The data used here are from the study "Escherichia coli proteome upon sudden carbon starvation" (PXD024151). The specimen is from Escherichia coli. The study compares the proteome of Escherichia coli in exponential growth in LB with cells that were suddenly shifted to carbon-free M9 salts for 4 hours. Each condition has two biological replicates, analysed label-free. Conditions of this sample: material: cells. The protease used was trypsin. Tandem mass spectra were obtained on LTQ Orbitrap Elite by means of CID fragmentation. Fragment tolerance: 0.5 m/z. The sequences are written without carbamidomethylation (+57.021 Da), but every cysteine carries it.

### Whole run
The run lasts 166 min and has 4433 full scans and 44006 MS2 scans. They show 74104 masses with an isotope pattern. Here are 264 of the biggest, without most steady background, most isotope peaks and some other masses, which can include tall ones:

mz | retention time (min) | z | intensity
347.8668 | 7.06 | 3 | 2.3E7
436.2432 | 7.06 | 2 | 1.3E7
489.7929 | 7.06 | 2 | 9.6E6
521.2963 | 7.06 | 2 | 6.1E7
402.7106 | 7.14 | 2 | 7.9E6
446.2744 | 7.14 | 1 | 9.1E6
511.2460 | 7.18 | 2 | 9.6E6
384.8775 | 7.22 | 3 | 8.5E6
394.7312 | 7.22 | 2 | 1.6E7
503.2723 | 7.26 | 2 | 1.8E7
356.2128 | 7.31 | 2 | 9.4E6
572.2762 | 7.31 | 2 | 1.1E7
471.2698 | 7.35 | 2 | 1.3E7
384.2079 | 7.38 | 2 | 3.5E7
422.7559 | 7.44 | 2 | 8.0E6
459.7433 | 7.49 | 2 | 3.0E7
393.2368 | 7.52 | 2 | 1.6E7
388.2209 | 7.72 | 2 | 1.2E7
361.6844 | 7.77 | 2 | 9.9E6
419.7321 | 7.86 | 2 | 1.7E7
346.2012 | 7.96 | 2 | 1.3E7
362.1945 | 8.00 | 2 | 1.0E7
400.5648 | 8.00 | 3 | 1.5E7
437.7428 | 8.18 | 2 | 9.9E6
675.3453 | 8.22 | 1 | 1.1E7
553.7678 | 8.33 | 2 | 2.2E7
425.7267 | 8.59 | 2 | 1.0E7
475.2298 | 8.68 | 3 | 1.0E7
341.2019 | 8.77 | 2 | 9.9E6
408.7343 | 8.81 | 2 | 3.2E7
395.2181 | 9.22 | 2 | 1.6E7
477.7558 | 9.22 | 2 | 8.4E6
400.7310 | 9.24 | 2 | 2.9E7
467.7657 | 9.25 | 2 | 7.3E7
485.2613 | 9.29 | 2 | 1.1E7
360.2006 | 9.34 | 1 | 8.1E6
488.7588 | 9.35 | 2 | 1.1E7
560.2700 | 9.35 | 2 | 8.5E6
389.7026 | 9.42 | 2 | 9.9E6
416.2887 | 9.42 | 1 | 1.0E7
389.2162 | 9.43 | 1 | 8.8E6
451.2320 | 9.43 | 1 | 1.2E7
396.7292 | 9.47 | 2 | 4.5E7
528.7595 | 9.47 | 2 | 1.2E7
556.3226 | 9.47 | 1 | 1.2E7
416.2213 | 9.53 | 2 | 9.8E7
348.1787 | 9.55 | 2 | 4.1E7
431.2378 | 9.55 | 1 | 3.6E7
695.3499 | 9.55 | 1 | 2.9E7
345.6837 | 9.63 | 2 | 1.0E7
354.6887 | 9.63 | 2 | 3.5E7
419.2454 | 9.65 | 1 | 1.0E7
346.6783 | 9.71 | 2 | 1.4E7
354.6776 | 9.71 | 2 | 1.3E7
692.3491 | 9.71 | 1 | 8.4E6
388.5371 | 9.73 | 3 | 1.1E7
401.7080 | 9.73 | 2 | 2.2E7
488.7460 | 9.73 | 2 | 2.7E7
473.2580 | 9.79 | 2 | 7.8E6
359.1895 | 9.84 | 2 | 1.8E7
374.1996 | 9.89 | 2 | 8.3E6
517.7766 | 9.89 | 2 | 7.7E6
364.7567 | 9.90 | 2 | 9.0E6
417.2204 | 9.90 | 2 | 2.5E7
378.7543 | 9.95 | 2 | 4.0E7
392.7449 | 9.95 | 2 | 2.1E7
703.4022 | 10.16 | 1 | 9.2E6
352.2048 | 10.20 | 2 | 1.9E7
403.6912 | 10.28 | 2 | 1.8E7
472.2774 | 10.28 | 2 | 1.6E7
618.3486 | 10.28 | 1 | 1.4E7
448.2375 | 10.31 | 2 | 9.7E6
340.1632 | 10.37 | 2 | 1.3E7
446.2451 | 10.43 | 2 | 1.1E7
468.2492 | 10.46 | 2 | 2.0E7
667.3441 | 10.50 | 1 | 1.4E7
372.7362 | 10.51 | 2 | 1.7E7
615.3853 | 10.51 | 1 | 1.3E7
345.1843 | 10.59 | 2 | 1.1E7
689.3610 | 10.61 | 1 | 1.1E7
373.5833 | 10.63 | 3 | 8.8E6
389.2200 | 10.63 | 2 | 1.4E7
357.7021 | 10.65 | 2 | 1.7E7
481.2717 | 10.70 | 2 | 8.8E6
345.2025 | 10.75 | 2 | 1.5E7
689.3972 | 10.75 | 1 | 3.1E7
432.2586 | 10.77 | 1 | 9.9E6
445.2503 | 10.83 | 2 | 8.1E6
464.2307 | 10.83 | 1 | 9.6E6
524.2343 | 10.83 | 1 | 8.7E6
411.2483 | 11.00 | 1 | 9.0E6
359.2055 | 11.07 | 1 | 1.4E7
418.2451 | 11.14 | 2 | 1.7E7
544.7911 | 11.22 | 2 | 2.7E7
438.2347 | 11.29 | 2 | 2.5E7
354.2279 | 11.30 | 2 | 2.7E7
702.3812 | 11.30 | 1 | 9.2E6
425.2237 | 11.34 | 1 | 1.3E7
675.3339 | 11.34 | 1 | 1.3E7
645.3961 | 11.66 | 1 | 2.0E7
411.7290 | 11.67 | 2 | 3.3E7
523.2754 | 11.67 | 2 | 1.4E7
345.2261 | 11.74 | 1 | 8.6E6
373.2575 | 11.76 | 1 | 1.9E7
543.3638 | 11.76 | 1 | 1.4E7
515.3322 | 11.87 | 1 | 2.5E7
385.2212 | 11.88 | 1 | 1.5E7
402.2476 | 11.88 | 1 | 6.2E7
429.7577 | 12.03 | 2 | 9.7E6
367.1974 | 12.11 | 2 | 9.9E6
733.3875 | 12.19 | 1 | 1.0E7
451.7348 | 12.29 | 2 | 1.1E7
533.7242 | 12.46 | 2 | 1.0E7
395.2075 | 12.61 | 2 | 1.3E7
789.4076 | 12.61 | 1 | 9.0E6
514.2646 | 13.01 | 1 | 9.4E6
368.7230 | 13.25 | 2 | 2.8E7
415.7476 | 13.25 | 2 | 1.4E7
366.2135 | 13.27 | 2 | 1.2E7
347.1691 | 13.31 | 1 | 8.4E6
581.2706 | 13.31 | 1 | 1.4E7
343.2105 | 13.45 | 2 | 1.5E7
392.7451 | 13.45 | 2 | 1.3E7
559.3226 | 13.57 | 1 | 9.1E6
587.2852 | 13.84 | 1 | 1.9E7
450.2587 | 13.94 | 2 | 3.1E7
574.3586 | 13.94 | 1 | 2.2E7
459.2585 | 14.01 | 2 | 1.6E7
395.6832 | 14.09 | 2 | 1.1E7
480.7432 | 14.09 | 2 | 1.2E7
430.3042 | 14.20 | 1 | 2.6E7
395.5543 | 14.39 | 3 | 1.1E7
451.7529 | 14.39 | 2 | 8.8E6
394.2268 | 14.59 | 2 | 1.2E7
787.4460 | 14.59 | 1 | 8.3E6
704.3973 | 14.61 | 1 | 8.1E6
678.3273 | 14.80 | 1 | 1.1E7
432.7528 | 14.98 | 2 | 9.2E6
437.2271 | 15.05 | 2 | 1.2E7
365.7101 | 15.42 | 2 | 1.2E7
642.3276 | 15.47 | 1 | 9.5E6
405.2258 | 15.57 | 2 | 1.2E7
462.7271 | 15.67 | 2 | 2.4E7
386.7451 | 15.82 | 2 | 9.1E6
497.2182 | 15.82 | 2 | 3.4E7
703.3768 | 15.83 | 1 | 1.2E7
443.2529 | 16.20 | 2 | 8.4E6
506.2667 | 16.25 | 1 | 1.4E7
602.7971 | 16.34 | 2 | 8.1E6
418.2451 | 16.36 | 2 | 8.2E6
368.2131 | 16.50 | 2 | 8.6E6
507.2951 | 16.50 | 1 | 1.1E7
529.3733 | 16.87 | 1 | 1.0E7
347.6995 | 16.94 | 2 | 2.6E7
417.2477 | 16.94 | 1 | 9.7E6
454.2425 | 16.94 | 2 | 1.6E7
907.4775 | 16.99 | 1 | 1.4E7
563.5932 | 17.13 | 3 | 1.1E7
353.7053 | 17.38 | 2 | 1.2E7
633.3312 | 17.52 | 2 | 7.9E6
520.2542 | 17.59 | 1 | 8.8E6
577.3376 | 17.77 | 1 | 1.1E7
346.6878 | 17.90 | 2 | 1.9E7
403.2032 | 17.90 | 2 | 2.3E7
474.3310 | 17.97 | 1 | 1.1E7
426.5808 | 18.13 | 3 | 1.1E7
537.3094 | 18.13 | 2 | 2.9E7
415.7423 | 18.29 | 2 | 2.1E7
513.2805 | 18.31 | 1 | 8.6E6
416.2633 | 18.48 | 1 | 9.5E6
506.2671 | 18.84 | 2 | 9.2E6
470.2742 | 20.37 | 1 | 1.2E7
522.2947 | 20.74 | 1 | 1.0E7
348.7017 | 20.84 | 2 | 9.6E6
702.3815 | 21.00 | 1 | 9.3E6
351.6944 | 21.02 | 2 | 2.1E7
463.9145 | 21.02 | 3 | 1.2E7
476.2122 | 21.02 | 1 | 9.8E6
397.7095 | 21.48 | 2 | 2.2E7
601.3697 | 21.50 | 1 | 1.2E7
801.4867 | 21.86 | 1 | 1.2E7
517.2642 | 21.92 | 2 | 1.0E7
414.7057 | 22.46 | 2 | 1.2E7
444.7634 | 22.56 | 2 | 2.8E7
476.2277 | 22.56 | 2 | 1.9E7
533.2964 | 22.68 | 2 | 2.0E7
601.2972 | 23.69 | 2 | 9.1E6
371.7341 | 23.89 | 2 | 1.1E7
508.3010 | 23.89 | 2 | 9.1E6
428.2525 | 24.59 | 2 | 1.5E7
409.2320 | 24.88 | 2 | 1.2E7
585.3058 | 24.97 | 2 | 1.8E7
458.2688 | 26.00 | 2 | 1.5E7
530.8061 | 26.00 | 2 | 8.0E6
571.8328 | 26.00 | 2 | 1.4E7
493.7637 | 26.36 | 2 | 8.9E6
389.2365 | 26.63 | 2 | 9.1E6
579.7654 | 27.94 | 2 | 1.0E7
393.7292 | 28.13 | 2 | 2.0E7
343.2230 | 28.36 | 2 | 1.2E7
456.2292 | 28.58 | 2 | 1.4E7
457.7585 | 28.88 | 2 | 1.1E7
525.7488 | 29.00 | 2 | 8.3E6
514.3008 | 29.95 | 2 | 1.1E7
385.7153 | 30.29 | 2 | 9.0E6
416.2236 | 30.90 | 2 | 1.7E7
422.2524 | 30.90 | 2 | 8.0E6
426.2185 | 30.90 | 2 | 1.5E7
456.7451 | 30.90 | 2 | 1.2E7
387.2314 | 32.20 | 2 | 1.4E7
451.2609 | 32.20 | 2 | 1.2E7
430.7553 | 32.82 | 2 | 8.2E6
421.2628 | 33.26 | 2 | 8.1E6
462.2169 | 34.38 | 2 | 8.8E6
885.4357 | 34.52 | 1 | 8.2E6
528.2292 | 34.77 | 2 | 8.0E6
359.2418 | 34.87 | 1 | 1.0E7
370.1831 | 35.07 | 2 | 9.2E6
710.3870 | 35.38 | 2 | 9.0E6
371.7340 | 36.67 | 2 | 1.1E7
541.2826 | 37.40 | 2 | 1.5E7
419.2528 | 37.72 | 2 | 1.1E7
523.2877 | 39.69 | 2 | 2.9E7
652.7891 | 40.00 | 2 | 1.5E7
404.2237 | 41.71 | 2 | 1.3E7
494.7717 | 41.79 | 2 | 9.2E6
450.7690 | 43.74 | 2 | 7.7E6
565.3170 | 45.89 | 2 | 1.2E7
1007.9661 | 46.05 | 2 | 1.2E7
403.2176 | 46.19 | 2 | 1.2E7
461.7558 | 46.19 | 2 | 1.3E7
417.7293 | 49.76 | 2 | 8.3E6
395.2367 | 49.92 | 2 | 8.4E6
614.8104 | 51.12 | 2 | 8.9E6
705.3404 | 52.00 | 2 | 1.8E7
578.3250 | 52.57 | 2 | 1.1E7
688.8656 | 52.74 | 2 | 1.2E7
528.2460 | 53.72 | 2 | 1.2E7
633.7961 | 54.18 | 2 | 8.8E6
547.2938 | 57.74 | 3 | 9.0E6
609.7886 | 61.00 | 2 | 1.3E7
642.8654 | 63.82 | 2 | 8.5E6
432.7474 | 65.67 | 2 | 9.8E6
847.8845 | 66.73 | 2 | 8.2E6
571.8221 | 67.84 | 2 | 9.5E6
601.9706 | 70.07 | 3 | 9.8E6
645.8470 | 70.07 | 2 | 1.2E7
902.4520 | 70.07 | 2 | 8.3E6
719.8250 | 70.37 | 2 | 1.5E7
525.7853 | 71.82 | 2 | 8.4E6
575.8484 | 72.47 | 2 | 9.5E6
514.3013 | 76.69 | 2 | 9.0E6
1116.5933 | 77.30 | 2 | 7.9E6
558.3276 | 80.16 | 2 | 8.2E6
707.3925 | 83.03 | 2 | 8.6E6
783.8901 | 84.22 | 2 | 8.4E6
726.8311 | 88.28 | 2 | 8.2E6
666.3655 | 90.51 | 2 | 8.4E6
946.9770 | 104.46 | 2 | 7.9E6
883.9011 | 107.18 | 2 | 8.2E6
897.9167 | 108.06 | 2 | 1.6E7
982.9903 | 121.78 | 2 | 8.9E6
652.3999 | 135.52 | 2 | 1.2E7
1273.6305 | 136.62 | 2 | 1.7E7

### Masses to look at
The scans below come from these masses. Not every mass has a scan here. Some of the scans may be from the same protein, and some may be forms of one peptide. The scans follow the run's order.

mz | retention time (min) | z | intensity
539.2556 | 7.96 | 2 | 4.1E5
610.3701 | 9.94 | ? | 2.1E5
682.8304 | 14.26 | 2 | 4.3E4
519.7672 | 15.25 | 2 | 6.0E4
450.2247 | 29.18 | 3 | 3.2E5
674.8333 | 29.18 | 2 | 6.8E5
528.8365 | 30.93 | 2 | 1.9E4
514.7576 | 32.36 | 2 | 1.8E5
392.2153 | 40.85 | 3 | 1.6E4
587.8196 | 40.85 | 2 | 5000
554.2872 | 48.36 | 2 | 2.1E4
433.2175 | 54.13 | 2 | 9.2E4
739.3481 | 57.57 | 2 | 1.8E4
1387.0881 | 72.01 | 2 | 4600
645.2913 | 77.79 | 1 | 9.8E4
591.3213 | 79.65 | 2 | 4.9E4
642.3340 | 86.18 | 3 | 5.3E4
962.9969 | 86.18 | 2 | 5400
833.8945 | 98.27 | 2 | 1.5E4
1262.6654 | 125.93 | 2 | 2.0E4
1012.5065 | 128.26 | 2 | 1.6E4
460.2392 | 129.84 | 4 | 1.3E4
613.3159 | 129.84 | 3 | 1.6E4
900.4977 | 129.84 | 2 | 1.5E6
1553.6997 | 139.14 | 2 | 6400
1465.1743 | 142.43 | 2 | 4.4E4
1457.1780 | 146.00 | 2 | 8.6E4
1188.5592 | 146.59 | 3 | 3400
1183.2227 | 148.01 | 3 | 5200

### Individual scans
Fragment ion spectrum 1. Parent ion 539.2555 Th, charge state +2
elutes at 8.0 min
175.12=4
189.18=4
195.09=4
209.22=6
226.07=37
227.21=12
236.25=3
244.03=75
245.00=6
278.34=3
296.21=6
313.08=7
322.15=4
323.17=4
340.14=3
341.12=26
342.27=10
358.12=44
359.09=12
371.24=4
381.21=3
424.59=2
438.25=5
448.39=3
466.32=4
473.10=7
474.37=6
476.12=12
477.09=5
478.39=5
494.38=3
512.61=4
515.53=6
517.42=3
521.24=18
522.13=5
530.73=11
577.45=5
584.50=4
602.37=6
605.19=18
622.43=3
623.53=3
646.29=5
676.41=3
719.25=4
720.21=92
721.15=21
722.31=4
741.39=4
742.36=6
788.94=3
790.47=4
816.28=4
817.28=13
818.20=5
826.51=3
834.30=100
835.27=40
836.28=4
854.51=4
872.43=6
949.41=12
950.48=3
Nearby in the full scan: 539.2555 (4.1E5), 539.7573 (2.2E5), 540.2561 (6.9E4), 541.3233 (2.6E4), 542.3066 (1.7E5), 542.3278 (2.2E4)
Proposed peptide: STMREDNPK
P(correct): 0.99
Peak identities: 834.30 is b7, 720.21 is b6, 244.03 is y2, 358.12 is y3, 835.27 is b7 isotope, 226.07 is y2-H2O, 341.12 is y3-NH3, 721.15 is b6 isotope, 605.19 is b5, 817.28 is b7-NH3, 359.09 is y3 isotope, 476.12 is b4, 473.10 is y4, 477.09 is b4 isotope, 818.20 is b7-NH3 isotope, 816.28 is b7-H2O, 340.14 is y3-H2O

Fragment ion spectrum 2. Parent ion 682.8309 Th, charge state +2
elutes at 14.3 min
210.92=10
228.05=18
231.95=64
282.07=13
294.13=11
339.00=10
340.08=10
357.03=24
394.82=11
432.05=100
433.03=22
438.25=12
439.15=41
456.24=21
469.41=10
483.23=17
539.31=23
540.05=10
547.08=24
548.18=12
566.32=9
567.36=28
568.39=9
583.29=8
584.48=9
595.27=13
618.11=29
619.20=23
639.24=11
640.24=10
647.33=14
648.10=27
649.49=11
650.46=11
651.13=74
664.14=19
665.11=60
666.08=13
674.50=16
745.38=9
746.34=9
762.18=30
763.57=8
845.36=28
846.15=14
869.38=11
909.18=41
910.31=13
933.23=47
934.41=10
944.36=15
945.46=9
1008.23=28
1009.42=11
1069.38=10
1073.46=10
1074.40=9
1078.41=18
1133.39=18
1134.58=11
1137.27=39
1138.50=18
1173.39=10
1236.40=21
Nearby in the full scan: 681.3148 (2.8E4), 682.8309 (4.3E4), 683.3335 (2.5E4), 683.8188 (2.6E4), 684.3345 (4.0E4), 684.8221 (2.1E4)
Proposed peptide: KVEVM(ox)NTDAEGR
P(correct): 0.99
Peak identities: 432.05 is y4, 231.95 is y2, 933.23 is b8, 439.15 is b4-NH3, 909.18 is y8, 1137.27 is y10, 762.18 is y7, 1008.23 is y9, 648.10 is y6, 547.08 is y5, 357.03 is b3, 433.03 is y4 isotope, 1236.40 is y11, 456.24 is b4, 228.05 is b2, 1133.39 is b10, 910.31 is y8 isotope, 548.18 is y5 isotope, 1009.42 is y9 isotope, 1134.58 is b10 isotope, 1173.39 is b11-NH3, 210.92 is b2-NH3, 340.08 is b3-NH3, 339.00 is b3-H2O, 934.41 is b8 isotope

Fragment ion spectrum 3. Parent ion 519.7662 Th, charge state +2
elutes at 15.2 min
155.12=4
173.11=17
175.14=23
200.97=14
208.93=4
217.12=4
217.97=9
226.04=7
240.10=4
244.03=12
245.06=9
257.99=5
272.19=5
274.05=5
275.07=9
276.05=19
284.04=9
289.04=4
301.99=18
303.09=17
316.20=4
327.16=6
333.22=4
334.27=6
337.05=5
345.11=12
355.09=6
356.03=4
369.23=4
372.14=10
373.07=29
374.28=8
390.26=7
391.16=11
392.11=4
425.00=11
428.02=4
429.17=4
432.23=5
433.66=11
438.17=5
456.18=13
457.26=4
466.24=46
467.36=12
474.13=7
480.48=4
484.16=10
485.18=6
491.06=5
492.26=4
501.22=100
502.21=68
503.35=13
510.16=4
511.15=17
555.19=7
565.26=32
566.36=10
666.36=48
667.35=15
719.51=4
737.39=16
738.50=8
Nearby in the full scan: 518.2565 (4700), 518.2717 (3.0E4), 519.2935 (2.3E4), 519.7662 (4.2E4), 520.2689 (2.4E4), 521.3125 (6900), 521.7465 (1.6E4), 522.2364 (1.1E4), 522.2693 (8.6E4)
Proposed peptide: GDEATVYKR
P(correct): 0.99
Peak identities: 666.36 is y5, 466.24 is y3, 565.26 is y4, 373.07 is b4, 175.14 is y1, 301.99 is b3, 173.11 is b2, 737.39 is y6, 667.35 is y5 isotope, 456.18 is b5-H2O, 345.11 is a4, 467.36 is y3 isotope, 433.66 is y7(2+), 566.36 is y4 isotope, 284.04 is b3-H2O, 738.50 is y6 isotope, 555.19 is b6-H2O, 474.13 is b5, 355.09 is b4-H2O, 274.05 is a3, 369.23 is y6(2+), 457.26 is b5-H2O isotope

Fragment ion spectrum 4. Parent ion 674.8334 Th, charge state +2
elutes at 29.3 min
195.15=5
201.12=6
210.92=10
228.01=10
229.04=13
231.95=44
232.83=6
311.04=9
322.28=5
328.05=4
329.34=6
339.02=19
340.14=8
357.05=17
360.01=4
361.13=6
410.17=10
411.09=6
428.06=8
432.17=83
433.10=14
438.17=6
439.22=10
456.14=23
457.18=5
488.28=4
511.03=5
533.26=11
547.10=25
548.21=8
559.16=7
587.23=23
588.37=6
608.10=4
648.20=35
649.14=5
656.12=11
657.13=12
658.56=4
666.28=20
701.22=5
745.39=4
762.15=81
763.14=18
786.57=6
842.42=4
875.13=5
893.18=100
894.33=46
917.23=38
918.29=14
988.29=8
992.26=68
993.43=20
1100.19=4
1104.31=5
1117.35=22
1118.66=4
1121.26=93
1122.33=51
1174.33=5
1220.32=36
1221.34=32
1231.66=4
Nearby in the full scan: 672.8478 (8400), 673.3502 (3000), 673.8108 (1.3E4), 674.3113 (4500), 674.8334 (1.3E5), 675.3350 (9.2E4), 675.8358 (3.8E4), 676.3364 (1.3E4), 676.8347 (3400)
Compared with scan 2, the neutral mass is about 16.00 Da lighter. Recurring here: scan 2's b2, b3, b4, y2, y4, y5, y6 and y7. Shifted by that mass: scan 2's b8 to 917.23, b10 to 1117.35, y8 to 893.18, y9 to 992.26, y10 to 1121.26.
Proposed peptide: KVEVMNTDAEGR
P(correct): 0.99
Peak identities: 893.18 is y8, 1121.26 is y10, 432.17 is y4, 762.15 is y7, 992.26 is y9, 1122.33 is y10 isotope, 894.33 is y8 isotope, 231.95 is y2, 917.23 is b8, 1220.32 is y11, 648.20 is y6, 1221.34 is y11 isotope, 547.10 is y5, 456.14 is b4, 587.23 is b5, 1117.35 is b10, 993.43 is y9 isotope, 339.02 is b3-H2O, 763.14 is y7 isotope, 357.05 is b3, 918.29 is b8 isotope, 433.10 is y4 isotope, 439.22 is b4-NH3, 210.92 is b2-NH3, 228.01 is b2, 428.06 is a4, 548.21 is y5 isotope, 988.29 is b9, 559.16 is a5, 361.13 is y3, 588.37 is b5 isotope, 457.18 is b4 isotope, 1174.33 is b11, 1104.31 is y10-NH3, 701.22 is b6, 649.14 is y6 isotope, 875.13 is y8-H2O

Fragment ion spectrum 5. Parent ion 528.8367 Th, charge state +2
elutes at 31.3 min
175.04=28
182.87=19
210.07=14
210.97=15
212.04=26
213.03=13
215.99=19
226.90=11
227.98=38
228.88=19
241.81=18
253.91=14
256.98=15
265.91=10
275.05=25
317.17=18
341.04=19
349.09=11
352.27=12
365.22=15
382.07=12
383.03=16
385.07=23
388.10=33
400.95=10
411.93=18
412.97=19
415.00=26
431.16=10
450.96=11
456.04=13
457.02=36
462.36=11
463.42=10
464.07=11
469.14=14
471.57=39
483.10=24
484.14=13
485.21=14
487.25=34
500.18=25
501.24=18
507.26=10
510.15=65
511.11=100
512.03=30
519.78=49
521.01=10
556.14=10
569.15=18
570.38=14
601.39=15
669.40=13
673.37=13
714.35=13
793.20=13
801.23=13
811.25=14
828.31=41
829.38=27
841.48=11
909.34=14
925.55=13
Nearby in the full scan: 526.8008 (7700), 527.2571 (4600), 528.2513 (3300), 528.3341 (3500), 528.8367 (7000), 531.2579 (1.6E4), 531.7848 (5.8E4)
Proposed peptide: no confident match

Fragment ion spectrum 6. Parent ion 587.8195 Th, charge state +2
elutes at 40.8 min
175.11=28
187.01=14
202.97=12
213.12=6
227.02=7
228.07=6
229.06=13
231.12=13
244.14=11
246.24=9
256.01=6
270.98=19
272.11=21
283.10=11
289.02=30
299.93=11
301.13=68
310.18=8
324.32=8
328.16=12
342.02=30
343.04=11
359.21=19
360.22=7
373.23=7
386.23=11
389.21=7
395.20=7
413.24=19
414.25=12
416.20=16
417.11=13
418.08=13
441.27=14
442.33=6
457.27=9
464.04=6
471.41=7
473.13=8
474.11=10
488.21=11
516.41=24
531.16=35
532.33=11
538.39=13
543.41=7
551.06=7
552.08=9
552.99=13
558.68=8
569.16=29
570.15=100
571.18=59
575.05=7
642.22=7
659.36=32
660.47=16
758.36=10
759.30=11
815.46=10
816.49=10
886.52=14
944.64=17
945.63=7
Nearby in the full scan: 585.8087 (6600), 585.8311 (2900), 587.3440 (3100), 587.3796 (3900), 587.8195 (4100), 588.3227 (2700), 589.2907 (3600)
Proposed peptide: VMEGVKLENR
P(correct): 0.99
Peak identities: 531.16 is y4, 659.36 is y5, 342.02 is b3-H2O, 289.02 is y2, 175.11 is y1, 516.41 is b5, 272.11 is y2-NH3, 944.64 is y8, 660.47 is y5 isotope, 886.52 is b8, 231.12 is b2, 538.39 is y9(2+), 202.97 is a2, 532.33 is y4 isotope, 815.46 is y7, 758.36 is y6, 642.22 is y5-NH3, 945.63 is y8 isotope, 389.21 is a4, 213.12 is b2-H2O

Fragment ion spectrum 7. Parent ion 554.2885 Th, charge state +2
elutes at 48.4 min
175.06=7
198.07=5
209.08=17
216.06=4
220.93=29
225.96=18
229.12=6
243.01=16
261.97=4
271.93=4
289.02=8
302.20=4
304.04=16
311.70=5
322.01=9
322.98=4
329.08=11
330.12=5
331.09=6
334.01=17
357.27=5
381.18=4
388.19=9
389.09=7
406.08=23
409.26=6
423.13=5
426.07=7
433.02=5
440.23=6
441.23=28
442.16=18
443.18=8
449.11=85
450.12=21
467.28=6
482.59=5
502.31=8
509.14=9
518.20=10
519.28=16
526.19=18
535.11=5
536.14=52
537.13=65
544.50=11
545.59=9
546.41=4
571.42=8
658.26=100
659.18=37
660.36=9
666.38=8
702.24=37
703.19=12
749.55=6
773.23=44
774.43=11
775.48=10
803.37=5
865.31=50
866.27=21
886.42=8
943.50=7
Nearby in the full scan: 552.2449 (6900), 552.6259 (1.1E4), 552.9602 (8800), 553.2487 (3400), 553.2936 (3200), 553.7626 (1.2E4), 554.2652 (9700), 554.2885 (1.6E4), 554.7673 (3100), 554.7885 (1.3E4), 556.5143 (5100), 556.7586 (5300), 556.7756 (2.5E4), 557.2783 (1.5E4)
Proposed peptide: NKYMELGPR
P(correct): 0.99
Peak identities: 537.13 is b4, 865.31 is y7, 702.24 is y6, 406.08 is b3, 866.27 is y7 isotope, 225.96 is b2-NH3, 442.16 is y4, 243.01 is b2, 703.19 is y6 isotope, 329.08 is y3, 388.19 is b3-H2O, 509.14 is a4, 175.06 is y1, 271.93 is y2

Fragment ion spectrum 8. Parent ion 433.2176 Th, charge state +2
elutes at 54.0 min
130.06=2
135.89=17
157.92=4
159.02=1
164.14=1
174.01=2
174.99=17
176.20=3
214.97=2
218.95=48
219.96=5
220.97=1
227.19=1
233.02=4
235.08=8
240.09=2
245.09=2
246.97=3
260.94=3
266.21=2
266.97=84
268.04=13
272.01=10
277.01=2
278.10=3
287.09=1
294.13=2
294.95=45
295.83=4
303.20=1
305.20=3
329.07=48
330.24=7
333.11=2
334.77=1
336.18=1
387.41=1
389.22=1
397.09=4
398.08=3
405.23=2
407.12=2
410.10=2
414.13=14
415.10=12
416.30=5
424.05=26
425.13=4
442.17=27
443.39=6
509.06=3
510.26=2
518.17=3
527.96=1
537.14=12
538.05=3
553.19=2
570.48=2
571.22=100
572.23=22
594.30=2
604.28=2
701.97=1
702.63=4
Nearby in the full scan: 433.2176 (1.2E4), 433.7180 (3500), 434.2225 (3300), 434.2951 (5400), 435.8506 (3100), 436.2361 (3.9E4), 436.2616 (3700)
Relative to scan 7, this peptide measures about 242.14 Da lighter. The peaks in common include that scan's y1, y2, y3 and y4. Shifted by that mass: scan 7's b4 to 294.95 (b2 here).
Proposed peptide: YMELGPR
P(correct): 0.99
Peak identities: 571.22 is y5, 266.97 is a2, 329.07 is y3, 294.95 is b2, 442.17 is y4, 424.05 is b3, 572.23 is y5 isotope, 174.99 is y1, 537.14 is b4, 272.01 is y2, 157.92 is y1-NH3, 538.05 is b4 isotope, 277.01 is b2-H2O

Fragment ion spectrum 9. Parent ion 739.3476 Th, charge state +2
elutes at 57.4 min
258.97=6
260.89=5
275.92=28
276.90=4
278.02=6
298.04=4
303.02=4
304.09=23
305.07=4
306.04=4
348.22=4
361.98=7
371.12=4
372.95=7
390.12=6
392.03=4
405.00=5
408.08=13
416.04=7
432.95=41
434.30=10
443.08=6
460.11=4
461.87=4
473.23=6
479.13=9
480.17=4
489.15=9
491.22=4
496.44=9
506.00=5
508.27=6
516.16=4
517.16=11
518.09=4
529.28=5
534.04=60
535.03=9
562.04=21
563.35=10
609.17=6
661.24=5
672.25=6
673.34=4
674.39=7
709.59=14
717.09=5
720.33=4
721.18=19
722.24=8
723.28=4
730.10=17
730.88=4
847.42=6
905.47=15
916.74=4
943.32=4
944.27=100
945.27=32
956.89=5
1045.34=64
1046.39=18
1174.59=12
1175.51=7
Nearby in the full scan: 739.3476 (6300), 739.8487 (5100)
Proposed peptide: (+26)-NYETPDAVEASQK
P(correct): 0.85
Peak identities: 944.27 is y9, 1045.34 is y10, 534.04 is b4, 432.95 is b3 or y4, 945.27 is y9 isotope, 275.92 is a2, 304.09 is b2, 562.04 is y5, 1046.39 is y10 isotope, 730.10 is parent-H2O(2+), 1174.59 is y11, 517.16 is b4-NH3, 535.03 is b4 isotope, 361.98 is y3, 1175.51 is y11 isotope, 405.00 is a3, 506.00 is a4, 661.24 is y6, 518.09 is b4-NH3 isotope, 516.16 is b4-H2O

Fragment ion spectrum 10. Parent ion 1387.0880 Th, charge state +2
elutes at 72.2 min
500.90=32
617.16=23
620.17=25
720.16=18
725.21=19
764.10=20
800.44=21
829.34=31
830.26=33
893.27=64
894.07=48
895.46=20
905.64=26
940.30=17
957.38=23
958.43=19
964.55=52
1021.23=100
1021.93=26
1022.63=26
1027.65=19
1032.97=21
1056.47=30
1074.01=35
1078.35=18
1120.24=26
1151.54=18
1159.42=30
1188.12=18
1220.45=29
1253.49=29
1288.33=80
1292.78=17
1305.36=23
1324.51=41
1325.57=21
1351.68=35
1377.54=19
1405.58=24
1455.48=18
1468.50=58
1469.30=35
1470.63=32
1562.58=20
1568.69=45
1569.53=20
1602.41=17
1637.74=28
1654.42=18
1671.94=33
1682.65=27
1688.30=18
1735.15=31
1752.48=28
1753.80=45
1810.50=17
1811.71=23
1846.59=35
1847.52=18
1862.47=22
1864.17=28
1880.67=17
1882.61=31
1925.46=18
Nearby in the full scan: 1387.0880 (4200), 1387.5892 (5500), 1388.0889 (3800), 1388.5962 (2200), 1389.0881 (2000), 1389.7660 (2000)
Proposed peptide: NVGSFDNNDENVGSGM(ox)VGAPACGDVM(ox)K
P(correct): 0.90
Peak identities: 1021.23 is y10, 1288.33 is b12-NH3, 893.27 is y8, 1468.50 is y15, 964.55 is y9, 1324.51 is y13, 830.26 is b8-H2O, 1752.48 is b17, 1120.24 is y11, 620.17 is b6, 1305.36 is b12, 1325.57 is y13 isotope, 725.21 is y6, 1925.46 is y19, 1880.67 is b19, 1810.50 is y18

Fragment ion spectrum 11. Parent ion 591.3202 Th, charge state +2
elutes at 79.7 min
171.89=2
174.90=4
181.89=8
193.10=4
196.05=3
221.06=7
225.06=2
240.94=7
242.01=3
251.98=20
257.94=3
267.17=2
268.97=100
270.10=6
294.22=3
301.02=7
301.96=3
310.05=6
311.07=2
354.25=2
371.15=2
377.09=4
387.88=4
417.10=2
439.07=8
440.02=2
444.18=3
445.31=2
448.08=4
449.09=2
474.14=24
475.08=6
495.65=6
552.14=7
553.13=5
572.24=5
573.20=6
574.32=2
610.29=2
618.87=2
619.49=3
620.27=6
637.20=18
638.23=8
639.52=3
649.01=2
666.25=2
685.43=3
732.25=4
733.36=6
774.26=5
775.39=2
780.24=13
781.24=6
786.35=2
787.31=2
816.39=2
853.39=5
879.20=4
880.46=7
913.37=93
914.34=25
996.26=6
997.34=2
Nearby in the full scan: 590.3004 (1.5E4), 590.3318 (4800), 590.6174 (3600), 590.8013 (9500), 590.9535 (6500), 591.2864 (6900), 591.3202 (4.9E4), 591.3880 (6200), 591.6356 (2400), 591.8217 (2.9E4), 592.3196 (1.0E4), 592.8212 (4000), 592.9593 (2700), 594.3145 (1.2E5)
Proposed peptide: MHPMLNIAVR
P(correct): 0.95
Peak identities: 268.97 is b2, 913.37 is y8, 914.34 is y8 isotope, 572.24 is y5, 685.43 is y6, 610.29 is b5

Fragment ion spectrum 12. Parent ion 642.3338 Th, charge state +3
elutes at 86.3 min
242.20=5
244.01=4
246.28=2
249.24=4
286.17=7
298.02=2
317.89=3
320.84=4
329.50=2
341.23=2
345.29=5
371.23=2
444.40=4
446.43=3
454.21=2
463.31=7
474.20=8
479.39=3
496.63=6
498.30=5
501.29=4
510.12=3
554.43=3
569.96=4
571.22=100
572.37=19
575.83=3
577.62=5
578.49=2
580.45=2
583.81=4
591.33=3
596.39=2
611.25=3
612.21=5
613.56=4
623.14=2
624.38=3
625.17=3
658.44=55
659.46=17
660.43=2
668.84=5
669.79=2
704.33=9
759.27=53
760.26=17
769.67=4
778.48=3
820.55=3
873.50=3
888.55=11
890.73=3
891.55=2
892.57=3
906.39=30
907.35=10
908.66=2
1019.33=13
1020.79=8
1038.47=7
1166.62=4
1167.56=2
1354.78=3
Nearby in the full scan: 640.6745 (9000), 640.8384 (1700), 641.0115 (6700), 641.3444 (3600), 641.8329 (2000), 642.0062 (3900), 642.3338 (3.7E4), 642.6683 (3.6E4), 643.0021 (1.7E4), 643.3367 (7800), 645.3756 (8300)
Proposed peptide: LKNGYQDSLFTSPEVAR
P(correct): 0.99
Peak identities: 571.22 is y5, 658.44 is y6, 759.27 is y7, 572.37 is y5 isotope, 659.46 is y6 isotope, 760.26 is y7 isotope, 1019.33 is b9 or y9, 888.55 is y8-H2O or b8-H2O, 704.33 is b6, 474.20 is y4, 345.29 is y3, 242.20 is b2, 1166.62 is b10, 583.81 is b10(2+), 1354.78 is b12, 611.25 is y11(2+), 246.28 is y2, 1167.56 is b10 isotope

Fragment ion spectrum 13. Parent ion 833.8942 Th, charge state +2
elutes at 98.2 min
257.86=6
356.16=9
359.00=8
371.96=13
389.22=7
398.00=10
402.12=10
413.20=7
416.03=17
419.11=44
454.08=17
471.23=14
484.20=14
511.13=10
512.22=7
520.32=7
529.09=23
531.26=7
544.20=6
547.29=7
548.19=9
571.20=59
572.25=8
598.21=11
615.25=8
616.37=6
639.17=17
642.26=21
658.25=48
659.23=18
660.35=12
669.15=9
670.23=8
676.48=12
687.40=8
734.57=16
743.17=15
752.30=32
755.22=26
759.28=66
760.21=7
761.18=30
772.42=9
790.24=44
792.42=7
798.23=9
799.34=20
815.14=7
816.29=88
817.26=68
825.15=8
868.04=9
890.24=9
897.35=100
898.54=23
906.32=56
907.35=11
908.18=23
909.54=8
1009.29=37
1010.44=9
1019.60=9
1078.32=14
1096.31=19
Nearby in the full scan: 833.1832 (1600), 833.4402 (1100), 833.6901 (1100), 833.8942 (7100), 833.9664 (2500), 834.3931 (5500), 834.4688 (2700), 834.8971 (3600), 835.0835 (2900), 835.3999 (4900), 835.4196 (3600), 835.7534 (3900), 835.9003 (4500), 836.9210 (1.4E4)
Proposed peptide: N(-nh3)GYQDSLFTSPEVAR
P(correct): 0.30
Close rivals: NGYQ(-nh3)DSLFTSPEVAR - 0.10
The peaks do not settle the modification site.
Peak identities for the first candidate: 759.28 is y7, 571.20 is y5, 906.32 is y8, 658.25 is y6, 1009.29 is b9, 761.18 is b7, 908.18 is b8, 1096.31 is b10, 659.23 is y6 isotope, 743.17 is b7-H2O, 1078.32 is b10-H2O, 907.35 is y8 isotope, 1010.44 is b9 isotope, 890.24 is b8-H2O, 572.25 is y5 isotope, 760.21 is y7 isotope

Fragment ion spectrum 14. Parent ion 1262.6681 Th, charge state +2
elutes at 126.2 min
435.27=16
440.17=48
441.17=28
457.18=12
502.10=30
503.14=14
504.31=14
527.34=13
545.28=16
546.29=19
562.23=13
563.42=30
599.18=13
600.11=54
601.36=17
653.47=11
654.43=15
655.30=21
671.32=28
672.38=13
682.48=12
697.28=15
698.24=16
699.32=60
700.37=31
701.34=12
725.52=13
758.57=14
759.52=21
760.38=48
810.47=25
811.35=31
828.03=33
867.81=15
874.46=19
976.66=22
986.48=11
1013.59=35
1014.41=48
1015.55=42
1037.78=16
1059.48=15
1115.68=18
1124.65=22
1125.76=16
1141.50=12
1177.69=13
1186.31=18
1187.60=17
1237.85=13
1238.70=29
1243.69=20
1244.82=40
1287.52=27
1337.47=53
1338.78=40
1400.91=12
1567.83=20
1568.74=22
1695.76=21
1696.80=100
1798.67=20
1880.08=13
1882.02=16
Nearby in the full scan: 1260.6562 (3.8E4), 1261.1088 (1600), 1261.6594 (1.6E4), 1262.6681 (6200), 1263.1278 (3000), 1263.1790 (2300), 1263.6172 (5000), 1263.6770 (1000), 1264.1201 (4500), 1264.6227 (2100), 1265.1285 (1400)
Proposed peptide: SLDEAQAIKN(deam)TDIAEELELPPVK
P(correct): 0.30
Close rivals: SLDEAQ(deam)AIKNTDIAEELELPPVK - 0.05; SLDEAQAIKNTDIAEELELPPVK picked at isotope +1 - 0.05
Peak identities for the first candidate: 1696.80 is y15, 440.17 is y4, 811.35 is b8-NH3, 1287.52 is b12, 1124.65 is y10, 1568.74 is y14, 698.24 is b7-NH3, 1125.76 is y10 isotope, 697.28 is b7-H2O, 682.48 is y6, 986.48 is b18(2+)

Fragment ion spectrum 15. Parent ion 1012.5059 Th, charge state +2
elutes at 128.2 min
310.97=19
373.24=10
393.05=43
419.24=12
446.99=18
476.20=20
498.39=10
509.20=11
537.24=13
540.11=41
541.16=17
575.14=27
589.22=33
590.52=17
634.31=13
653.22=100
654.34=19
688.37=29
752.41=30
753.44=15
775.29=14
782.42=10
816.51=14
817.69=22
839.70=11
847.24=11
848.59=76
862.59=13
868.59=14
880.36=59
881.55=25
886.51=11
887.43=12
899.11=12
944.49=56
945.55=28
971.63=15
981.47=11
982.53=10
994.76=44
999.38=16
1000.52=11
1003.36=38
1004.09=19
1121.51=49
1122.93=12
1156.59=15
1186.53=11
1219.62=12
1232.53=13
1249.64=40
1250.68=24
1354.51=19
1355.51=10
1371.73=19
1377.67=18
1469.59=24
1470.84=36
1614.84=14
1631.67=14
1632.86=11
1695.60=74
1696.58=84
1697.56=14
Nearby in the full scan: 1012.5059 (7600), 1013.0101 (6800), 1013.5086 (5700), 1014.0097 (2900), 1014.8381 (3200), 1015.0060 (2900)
Proposed peptide: QTVPEGYQLQQVLM(ox)MSR
P(correct): 0.95
Peak identities: 653.22 is y5, 1696.58 is y14 isotope, 848.59 is y14(2+), 1695.60 is y14, 880.36 is y7, 1121.51 is y9, 393.05 is y3, 540.11 is y4, 1249.64 is y10, 1003.36 is parent-H2O(2+), 752.41 is y6, 881.55 is y7 isotope, 1250.68 is y10 isotope, 1469.59 is y12, 1371.73 is b12, 310.97 is b3-H2O, 654.34 is y5 isotope, 1354.51 is b12-NH3, 541.16 is y4 isotope, 999.38 is b9-NH3, 753.44 is y6 isotope, 1614.84 is b14-NH3, 1631.67 is b14, 775.29 is b7, 1232.53 is y10-NH3, 537.24 is b5-H2O, 1000.52 is b9-NH3 isotope, 1632.86 is b14 isotope, 1355.51 is b12-NH3 isotope

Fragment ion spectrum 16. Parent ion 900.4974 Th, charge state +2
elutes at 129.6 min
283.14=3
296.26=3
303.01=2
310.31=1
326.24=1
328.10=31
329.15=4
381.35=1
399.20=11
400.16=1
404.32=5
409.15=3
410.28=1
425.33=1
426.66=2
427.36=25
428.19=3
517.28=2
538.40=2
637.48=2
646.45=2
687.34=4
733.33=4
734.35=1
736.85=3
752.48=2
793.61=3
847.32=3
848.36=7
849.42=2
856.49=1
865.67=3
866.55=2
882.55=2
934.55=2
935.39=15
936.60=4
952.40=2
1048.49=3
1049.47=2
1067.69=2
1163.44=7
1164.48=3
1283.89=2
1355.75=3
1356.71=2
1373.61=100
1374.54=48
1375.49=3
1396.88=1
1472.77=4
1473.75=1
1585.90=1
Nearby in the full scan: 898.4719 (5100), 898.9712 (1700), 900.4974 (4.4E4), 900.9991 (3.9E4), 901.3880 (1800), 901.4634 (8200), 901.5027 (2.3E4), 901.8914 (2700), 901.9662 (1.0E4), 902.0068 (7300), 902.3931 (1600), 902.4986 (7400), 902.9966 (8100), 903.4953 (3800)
Proposed peptide: TILVPIDISDSELTQR
P(correct): 0.99
Peak identities: 1373.61 is y12, 1374.54 is y12 isotope, 328.10 is b3, 427.36 is b4, 935.39 is y8, 399.20 is a4, 1163.44 is y10, 848.36 is y7, 404.32 is y3, 687.34 is y12(2+), 733.33 is y6, 1472.77 is y13, 1048.49 is y9, 1164.48 is y10 isotope, 736.85 is y13(2+), 1355.75 is y12-H2O, 847.32 is b8-H2O, 409.15 is b4-H2O, 865.67 is b8, 793.61 is y14(2+), 428.19 is b4 isotope, 637.48 is b6, 517.28 is y4, 934.55 is b9-H2O, 849.42 is y7 isotope, 1473.75 is y13 isotope

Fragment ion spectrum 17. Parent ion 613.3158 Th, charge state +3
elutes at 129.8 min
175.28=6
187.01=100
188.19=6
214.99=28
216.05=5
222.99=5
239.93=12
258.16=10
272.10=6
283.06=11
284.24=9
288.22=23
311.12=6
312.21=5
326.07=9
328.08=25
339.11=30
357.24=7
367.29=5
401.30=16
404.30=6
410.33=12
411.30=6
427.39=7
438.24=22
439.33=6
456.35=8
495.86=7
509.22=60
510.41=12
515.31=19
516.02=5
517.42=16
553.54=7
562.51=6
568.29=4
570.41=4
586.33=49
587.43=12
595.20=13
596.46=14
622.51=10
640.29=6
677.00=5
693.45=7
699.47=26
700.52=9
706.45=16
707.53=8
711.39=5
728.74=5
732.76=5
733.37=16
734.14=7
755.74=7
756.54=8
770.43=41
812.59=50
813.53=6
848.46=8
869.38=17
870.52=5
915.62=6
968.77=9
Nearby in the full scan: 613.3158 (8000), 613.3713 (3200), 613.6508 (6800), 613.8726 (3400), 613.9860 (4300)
Compared with scan 16, this peptide measures about 37.95 Da heavier. The peaks in common include scan 16's b3, b4, y3, y4, y6 and y7. Moved by the same mass, divided by the ion's charge: that scan's y12(2+) to 706.45, y13(2+) to 755.74, y14(2+) to 812.59.
Proposed peptide: TILVPIDISDSELTQR with a calcium ion in place of two protons (+37.947 Da); the site is not settled
P(correct): 0.90
Peak identities: 187.01 is a2, 812.59 is y14(2+), 214.99 is b2, 328.08 is b3, 869.38 is y15(2+), 733.37 is y6, 517.42 is y4, 706.45 is y12(2+), 848.46 is y7, 495.86 is b9(2+), 755.74 is y13(2+), 427.39 is b4, 404.30 is y3, 367.29 is y6(2+)

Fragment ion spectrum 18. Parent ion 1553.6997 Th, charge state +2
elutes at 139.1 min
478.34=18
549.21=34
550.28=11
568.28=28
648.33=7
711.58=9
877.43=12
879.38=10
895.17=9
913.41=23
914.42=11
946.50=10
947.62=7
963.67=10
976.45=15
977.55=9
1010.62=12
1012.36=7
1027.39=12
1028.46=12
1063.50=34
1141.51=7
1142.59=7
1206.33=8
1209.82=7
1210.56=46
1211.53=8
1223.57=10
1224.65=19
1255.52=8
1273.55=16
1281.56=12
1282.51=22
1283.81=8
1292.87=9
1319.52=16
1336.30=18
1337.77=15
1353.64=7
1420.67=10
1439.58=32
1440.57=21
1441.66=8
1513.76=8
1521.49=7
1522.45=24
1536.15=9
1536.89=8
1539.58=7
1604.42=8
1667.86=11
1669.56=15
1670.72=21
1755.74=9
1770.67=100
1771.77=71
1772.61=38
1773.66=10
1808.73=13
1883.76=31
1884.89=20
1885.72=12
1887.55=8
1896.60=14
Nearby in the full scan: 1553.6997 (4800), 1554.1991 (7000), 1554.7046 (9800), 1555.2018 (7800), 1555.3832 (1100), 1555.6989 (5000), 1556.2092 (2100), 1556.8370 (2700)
Proposed peptide: M(ox)GTM(ox)DPTFNPVITDDSAAFSEQAVAAMEK
P(correct): 0.99
Peak identities: 1770.67 is y17, 1771.77 is y17 isotope, 1210.56 is y11, 549.21 is y5, 1063.50 is y10, 1439.58 is y14, 1883.76 is y18, 568.28 is b5, 913.41 is b8, 1440.57 is y14 isotope, 1884.89 is y18 isotope, 1336.30 is b12, 478.34 is y4, 1319.52 is b12-NH3, 976.45 is y9, 1669.56 is y16, 1896.60 is b18, 1808.73 is b17-NH3, 1027.39 is b9, 1281.56 is y12, 914.42 is b8 isotope, 550.28 is y5 isotope, 1667.86 is b15, 1420.67 is b13-NH3, 1223.57 is b11, 895.17 is b8-H2O, 977.55 is y9 isotope, 1211.53 is y11 isotope, 1206.33 is b11-NH3, 648.33 is y6

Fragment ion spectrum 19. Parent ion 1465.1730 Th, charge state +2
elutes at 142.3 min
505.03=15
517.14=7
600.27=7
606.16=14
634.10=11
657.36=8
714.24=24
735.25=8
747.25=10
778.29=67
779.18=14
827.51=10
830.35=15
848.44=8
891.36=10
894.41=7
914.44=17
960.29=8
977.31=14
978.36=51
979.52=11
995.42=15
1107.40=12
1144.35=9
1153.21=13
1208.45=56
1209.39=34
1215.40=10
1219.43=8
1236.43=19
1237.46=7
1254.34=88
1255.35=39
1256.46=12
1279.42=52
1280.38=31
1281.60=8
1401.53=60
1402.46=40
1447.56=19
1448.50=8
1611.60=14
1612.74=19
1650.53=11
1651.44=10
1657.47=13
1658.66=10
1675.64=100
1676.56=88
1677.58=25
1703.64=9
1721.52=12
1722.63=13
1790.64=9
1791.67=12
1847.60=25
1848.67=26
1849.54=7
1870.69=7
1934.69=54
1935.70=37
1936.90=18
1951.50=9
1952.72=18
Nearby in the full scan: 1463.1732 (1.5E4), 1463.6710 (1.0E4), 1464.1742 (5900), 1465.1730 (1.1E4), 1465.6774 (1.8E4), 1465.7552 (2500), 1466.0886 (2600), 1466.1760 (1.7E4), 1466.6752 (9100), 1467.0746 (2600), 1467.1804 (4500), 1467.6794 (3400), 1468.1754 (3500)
Proposed peptide: TPEYDELFSGDPIWATESIGGM(ox)GLDGR
P(correct): 0.99
Peak identities: 1675.64 is y16, 1254.34 is b11, 1676.56 is y16 isotope, 778.29 is y8, 1208.45 is y12, 1934.69 is y19, 1279.42 is y13, 978.36 is y10, 1255.35 is b11 isotope, 1935.70 is y19 isotope, 1209.39 is y12 isotope, 1280.38 is y13 isotope, 1848.67 is y18 isotope, 1847.60 is y18, 1236.43 is b11-H2O, 995.42 is b8, 779.18 is y8 isotope, 606.16 is b5, 977.31 is b8-H2O, 1722.63 is b15 isotope, 1721.52 is b15, 1107.40 is y11, 1791.67 is y17 isotope, 979.52 is y10 isotope, 1650.53 is b14, 1651.44 is b14 isotope, 891.36 is y9, 1703.64 is b15-H2O, 1790.64 is y17, 960.29 is y10-H2O, 735.25 is b6, 517.14 is y5, 1237.46 is b11-H2O isotope

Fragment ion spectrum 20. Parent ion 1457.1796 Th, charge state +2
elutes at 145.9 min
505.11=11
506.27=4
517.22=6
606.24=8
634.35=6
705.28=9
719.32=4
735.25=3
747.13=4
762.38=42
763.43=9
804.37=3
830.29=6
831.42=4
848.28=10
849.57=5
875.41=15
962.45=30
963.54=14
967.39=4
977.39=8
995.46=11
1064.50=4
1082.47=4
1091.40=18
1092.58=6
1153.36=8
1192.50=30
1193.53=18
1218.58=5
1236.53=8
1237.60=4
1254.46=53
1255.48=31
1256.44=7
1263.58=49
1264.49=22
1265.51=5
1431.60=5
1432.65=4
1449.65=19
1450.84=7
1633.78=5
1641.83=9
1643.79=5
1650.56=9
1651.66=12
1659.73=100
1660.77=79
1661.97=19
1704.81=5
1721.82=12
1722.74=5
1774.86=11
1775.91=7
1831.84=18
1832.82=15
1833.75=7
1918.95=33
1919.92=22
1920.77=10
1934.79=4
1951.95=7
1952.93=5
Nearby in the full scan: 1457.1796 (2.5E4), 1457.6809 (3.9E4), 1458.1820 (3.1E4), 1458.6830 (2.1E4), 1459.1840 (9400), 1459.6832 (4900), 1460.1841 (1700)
Compared with scan 19, the neutral mass is about 15.99 Da lighter. Shared peaks include scan 19's b5, b6, b8, b11, b14, b15 and y5. Moved by the same mass: scan 19's y8 to 762.38, y9 to 875.41, y10 to 962.45, y11 to 1091.40, y12 to 1192.50.
Proposed peptide: TPEYDELFSGDPIWATESIGGMGLDGR
P(correct): 0.99
Peak identities: 1659.73 is y16, 1660.77 is y16 isotope, 1254.46 is b11, 1263.58 is y13, 762.38 is y8, 1918.95 is y19, 1255.48 is b11 isotope, 962.45 is y10, 1192.50 is y12, 1919.92 is y19 isotope, 1264.49 is y13 isotope, 1449.65 is y14, 1091.40 is y11, 1193.53 is y12 isotope, 1831.84 is y18, 1832.82 is y18 isotope, 875.41 is y9, 963.54 is y10 isotope, 1721.82 is b15, 1651.66 is b14 isotope, 995.46 is b8, 1774.86 is y17, 848.28 is b7, 705.28 is y7, 1650.56 is b14, 1641.83 is y16-H2O, 763.43 is y8 isotope, 977.39 is b8-H2O, 1236.53 is b11-H2O, 606.24 is b5, 1951.95 is b17, 1775.91 is y17 isotope, 1450.84 is y14 isotope, 830.29 is b7-H2O, 1092.58 is y11 isotope, 517.22 is y5, 1952.93 is b17 isotope, 1431.60 is y14-H2O, 1722.74 is b15 isotope, 1064.50 is b9-H2O, 831.42 is b7-H2O isotope, 1934.79 is b17-NH3, 1237.60 is b11-H2O isotope, 967.39 is a8, 1082.47 is b9, 735.25 is b6

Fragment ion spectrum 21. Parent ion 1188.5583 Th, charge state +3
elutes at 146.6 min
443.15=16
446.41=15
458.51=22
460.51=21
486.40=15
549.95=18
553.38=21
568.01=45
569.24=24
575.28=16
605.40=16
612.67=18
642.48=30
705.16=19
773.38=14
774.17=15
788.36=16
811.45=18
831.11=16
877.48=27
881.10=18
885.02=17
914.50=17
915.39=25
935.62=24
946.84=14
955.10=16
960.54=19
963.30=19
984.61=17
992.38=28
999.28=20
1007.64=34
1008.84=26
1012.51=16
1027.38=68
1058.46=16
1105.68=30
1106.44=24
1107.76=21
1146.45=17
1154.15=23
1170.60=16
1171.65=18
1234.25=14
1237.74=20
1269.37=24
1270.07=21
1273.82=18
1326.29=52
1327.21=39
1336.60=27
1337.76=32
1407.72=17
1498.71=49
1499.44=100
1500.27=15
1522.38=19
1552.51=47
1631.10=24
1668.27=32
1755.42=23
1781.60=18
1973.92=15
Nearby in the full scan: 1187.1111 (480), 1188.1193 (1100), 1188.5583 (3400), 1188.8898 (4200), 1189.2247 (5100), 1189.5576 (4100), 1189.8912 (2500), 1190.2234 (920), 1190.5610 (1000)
Compared with scan 18, the neutral mass is about 457.27 Da heavier. Recurring here: that scan's b5, b9 and b12. Shifted by that mass: scan 18's y4 to 935.62 (y8 here), y6 to 1105.68 (y10 here).
Proposed peptide: M(ox)GTM(ox)DPTFNPVITDDSAAFSEQAVAAMEKELSK
P(correct): 0.90
Peak identities: 1027.38 is b9, 1326.29 is y25(2+), 1498.71 is y28(2+), 1552.51 is b14, 568.01 is b5, 1105.68 is y10, 1336.60 is b12, 1269.37 is y24(2+), 935.62 is y8, 553.38 is y10(2+)

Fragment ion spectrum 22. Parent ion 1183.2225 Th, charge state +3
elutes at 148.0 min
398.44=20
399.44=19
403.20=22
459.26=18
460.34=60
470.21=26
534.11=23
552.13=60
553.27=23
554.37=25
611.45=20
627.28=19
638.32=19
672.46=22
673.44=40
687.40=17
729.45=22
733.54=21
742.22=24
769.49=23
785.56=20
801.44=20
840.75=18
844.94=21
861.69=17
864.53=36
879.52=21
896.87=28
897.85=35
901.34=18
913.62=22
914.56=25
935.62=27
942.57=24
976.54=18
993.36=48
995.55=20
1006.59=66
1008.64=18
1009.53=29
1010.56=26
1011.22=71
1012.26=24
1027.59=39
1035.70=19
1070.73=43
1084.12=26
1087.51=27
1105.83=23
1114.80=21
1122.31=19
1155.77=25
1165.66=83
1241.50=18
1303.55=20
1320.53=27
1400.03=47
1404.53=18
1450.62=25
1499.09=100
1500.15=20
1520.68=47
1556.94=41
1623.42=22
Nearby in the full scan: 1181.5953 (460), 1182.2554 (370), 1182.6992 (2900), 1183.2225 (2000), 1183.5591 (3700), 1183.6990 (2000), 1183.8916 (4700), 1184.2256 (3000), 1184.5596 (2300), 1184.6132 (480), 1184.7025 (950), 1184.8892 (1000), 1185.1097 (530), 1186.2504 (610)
Compared with scan 21, the neutral mass is about 16.01 Da lighter. Recurring here: that scan's y8 and y28(2+). Moved by the same mass: scan 21's b5 to 552.13, b9 to 1011.22, b12 to 1320.53.
Proposed peptide: M(ox)GTMDPTFNPVITDDSAAFSEQAVAAMEKELSK
P(correct): 0.65
Close rivals: MGTM(ox)DPTFNPVITDDSAAFSEQAVAAMEKELSK - 0.25
The peaks do not settle the modification site.
Peak identities for the first candidate: 1499.09 is y28(2+), 1011.22 is b9, 1006.59 is y9 or y19(2+), 552.13 is b5, 993.36 is b9-H2O, 1400.03 is y26(2+), 1520.68 is y14, 864.53 is y7, 935.62 is y8, 1320.53 is b12, 1087.51 is y10-H2O, 1450.62 is y27(2+), 1012.26 is b9 isotope, 534.11 is b5-H2O, 553.27 is b5 isotope, 733.54 is y6, 1114.80 is y21(2+), 1303.55 is b12-NH3, 1122.31 is b21(2+), 1404.53 is b13-NH3

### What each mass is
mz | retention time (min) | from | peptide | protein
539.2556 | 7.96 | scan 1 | STMREDNPK | uxuA
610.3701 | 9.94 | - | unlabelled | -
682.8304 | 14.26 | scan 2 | KVEVM(ox)NTDAEGR | pepB
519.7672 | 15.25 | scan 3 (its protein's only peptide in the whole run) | GDEATVYKR | mliC (rests on one peptide)
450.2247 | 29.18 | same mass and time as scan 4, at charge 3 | KVEVMNTDAEGR | pepB
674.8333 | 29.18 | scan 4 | KVEVMNTDAEGR | pepB
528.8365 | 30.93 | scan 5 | unlabelled | -
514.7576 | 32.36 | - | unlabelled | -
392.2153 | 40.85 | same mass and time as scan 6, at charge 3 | VMEGVKLENR | pflB
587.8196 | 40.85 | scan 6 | VMEGVKLENR | pflB
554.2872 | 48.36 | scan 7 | NKYMELGPR | frdA
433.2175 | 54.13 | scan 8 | YMELGPR | frdA
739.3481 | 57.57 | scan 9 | (+26)-NYETPDAVEASQK | suhB
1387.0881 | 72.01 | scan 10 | NVGSFDNNDENVGSGM(ox)VGAPACGDVM(ox)K | iscU
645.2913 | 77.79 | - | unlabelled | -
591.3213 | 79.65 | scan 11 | MHPMLNIAVR | suhB
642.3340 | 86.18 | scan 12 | LKNGYQDSLFTSPEVAR | agp
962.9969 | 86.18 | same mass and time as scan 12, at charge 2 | LKNGYQDSLFTSPEVAR | agp
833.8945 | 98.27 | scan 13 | N(-nh3)GYQDSLFTSPEVAR (only a guess) | agp, if the peptide is right
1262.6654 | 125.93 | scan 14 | SLDEAQAIKN(deam)TDIAEELELPPVK (only a guess) | iscU, if the peptide is right
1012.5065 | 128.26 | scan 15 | QTVPEGYQLQQVLM(ox)MSR | agp
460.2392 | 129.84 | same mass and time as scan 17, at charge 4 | TILVPIDISDSELTQR and a calcium ion in place of two protons (+37.947 Da), position not fixed by the fragments | uspF
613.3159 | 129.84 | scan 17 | TILVPIDISDSELTQR and a calcium ion in place of two protons (+37.947 Da), position not fixed by the fragments | uspF
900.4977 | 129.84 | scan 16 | TILVPIDISDSELTQR | uspF
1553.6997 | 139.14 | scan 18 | M(ox)GTM(ox)DPTFNPVITDDSAAFSEQAVAAMEK | agp
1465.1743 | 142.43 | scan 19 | TPEYDELFSGDPIWATESIGGM(ox)GLDGR | pflB
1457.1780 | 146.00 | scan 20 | TPEYDELFSGDPIWATESIGGMGLDGR | pflB
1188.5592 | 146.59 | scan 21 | M(ox)GTM(ox)DPTFNPVITDDSAAFSEQAVAAMEKELSK | agp
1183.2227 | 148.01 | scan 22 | M(ox)GTMDPTFNPVITDDSAAFSEQAVAAMEKELSK (site uncertain) | agp

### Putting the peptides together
- Scans 6, 19 and 20: 2 peptides of Formate acetyltransferase 1 (pflB, P09373). These scans cover residues 58-67 and 321-347 of its 760 residues.
- Scans 7 and 8: 2 peptides of Fumarate reductase flavoprotein subunit (frdA, P00363). These scans cover residues 280-288 of its 602 residues.
- Scans 9 and 11: 2 peptides of Nus factor SuhB (suhB, P0ADG6). These scans cover residues 1-10 and 22-34 of its 267 residues.
- Scans 12, 15, 18, 21 and 22: 4 peptides of Glucose-1-phosphatase (agp, P19926). These scans cover residues 23-39, 142-174 and 265-281 of its 413 residues. Scan 13 may belong here too.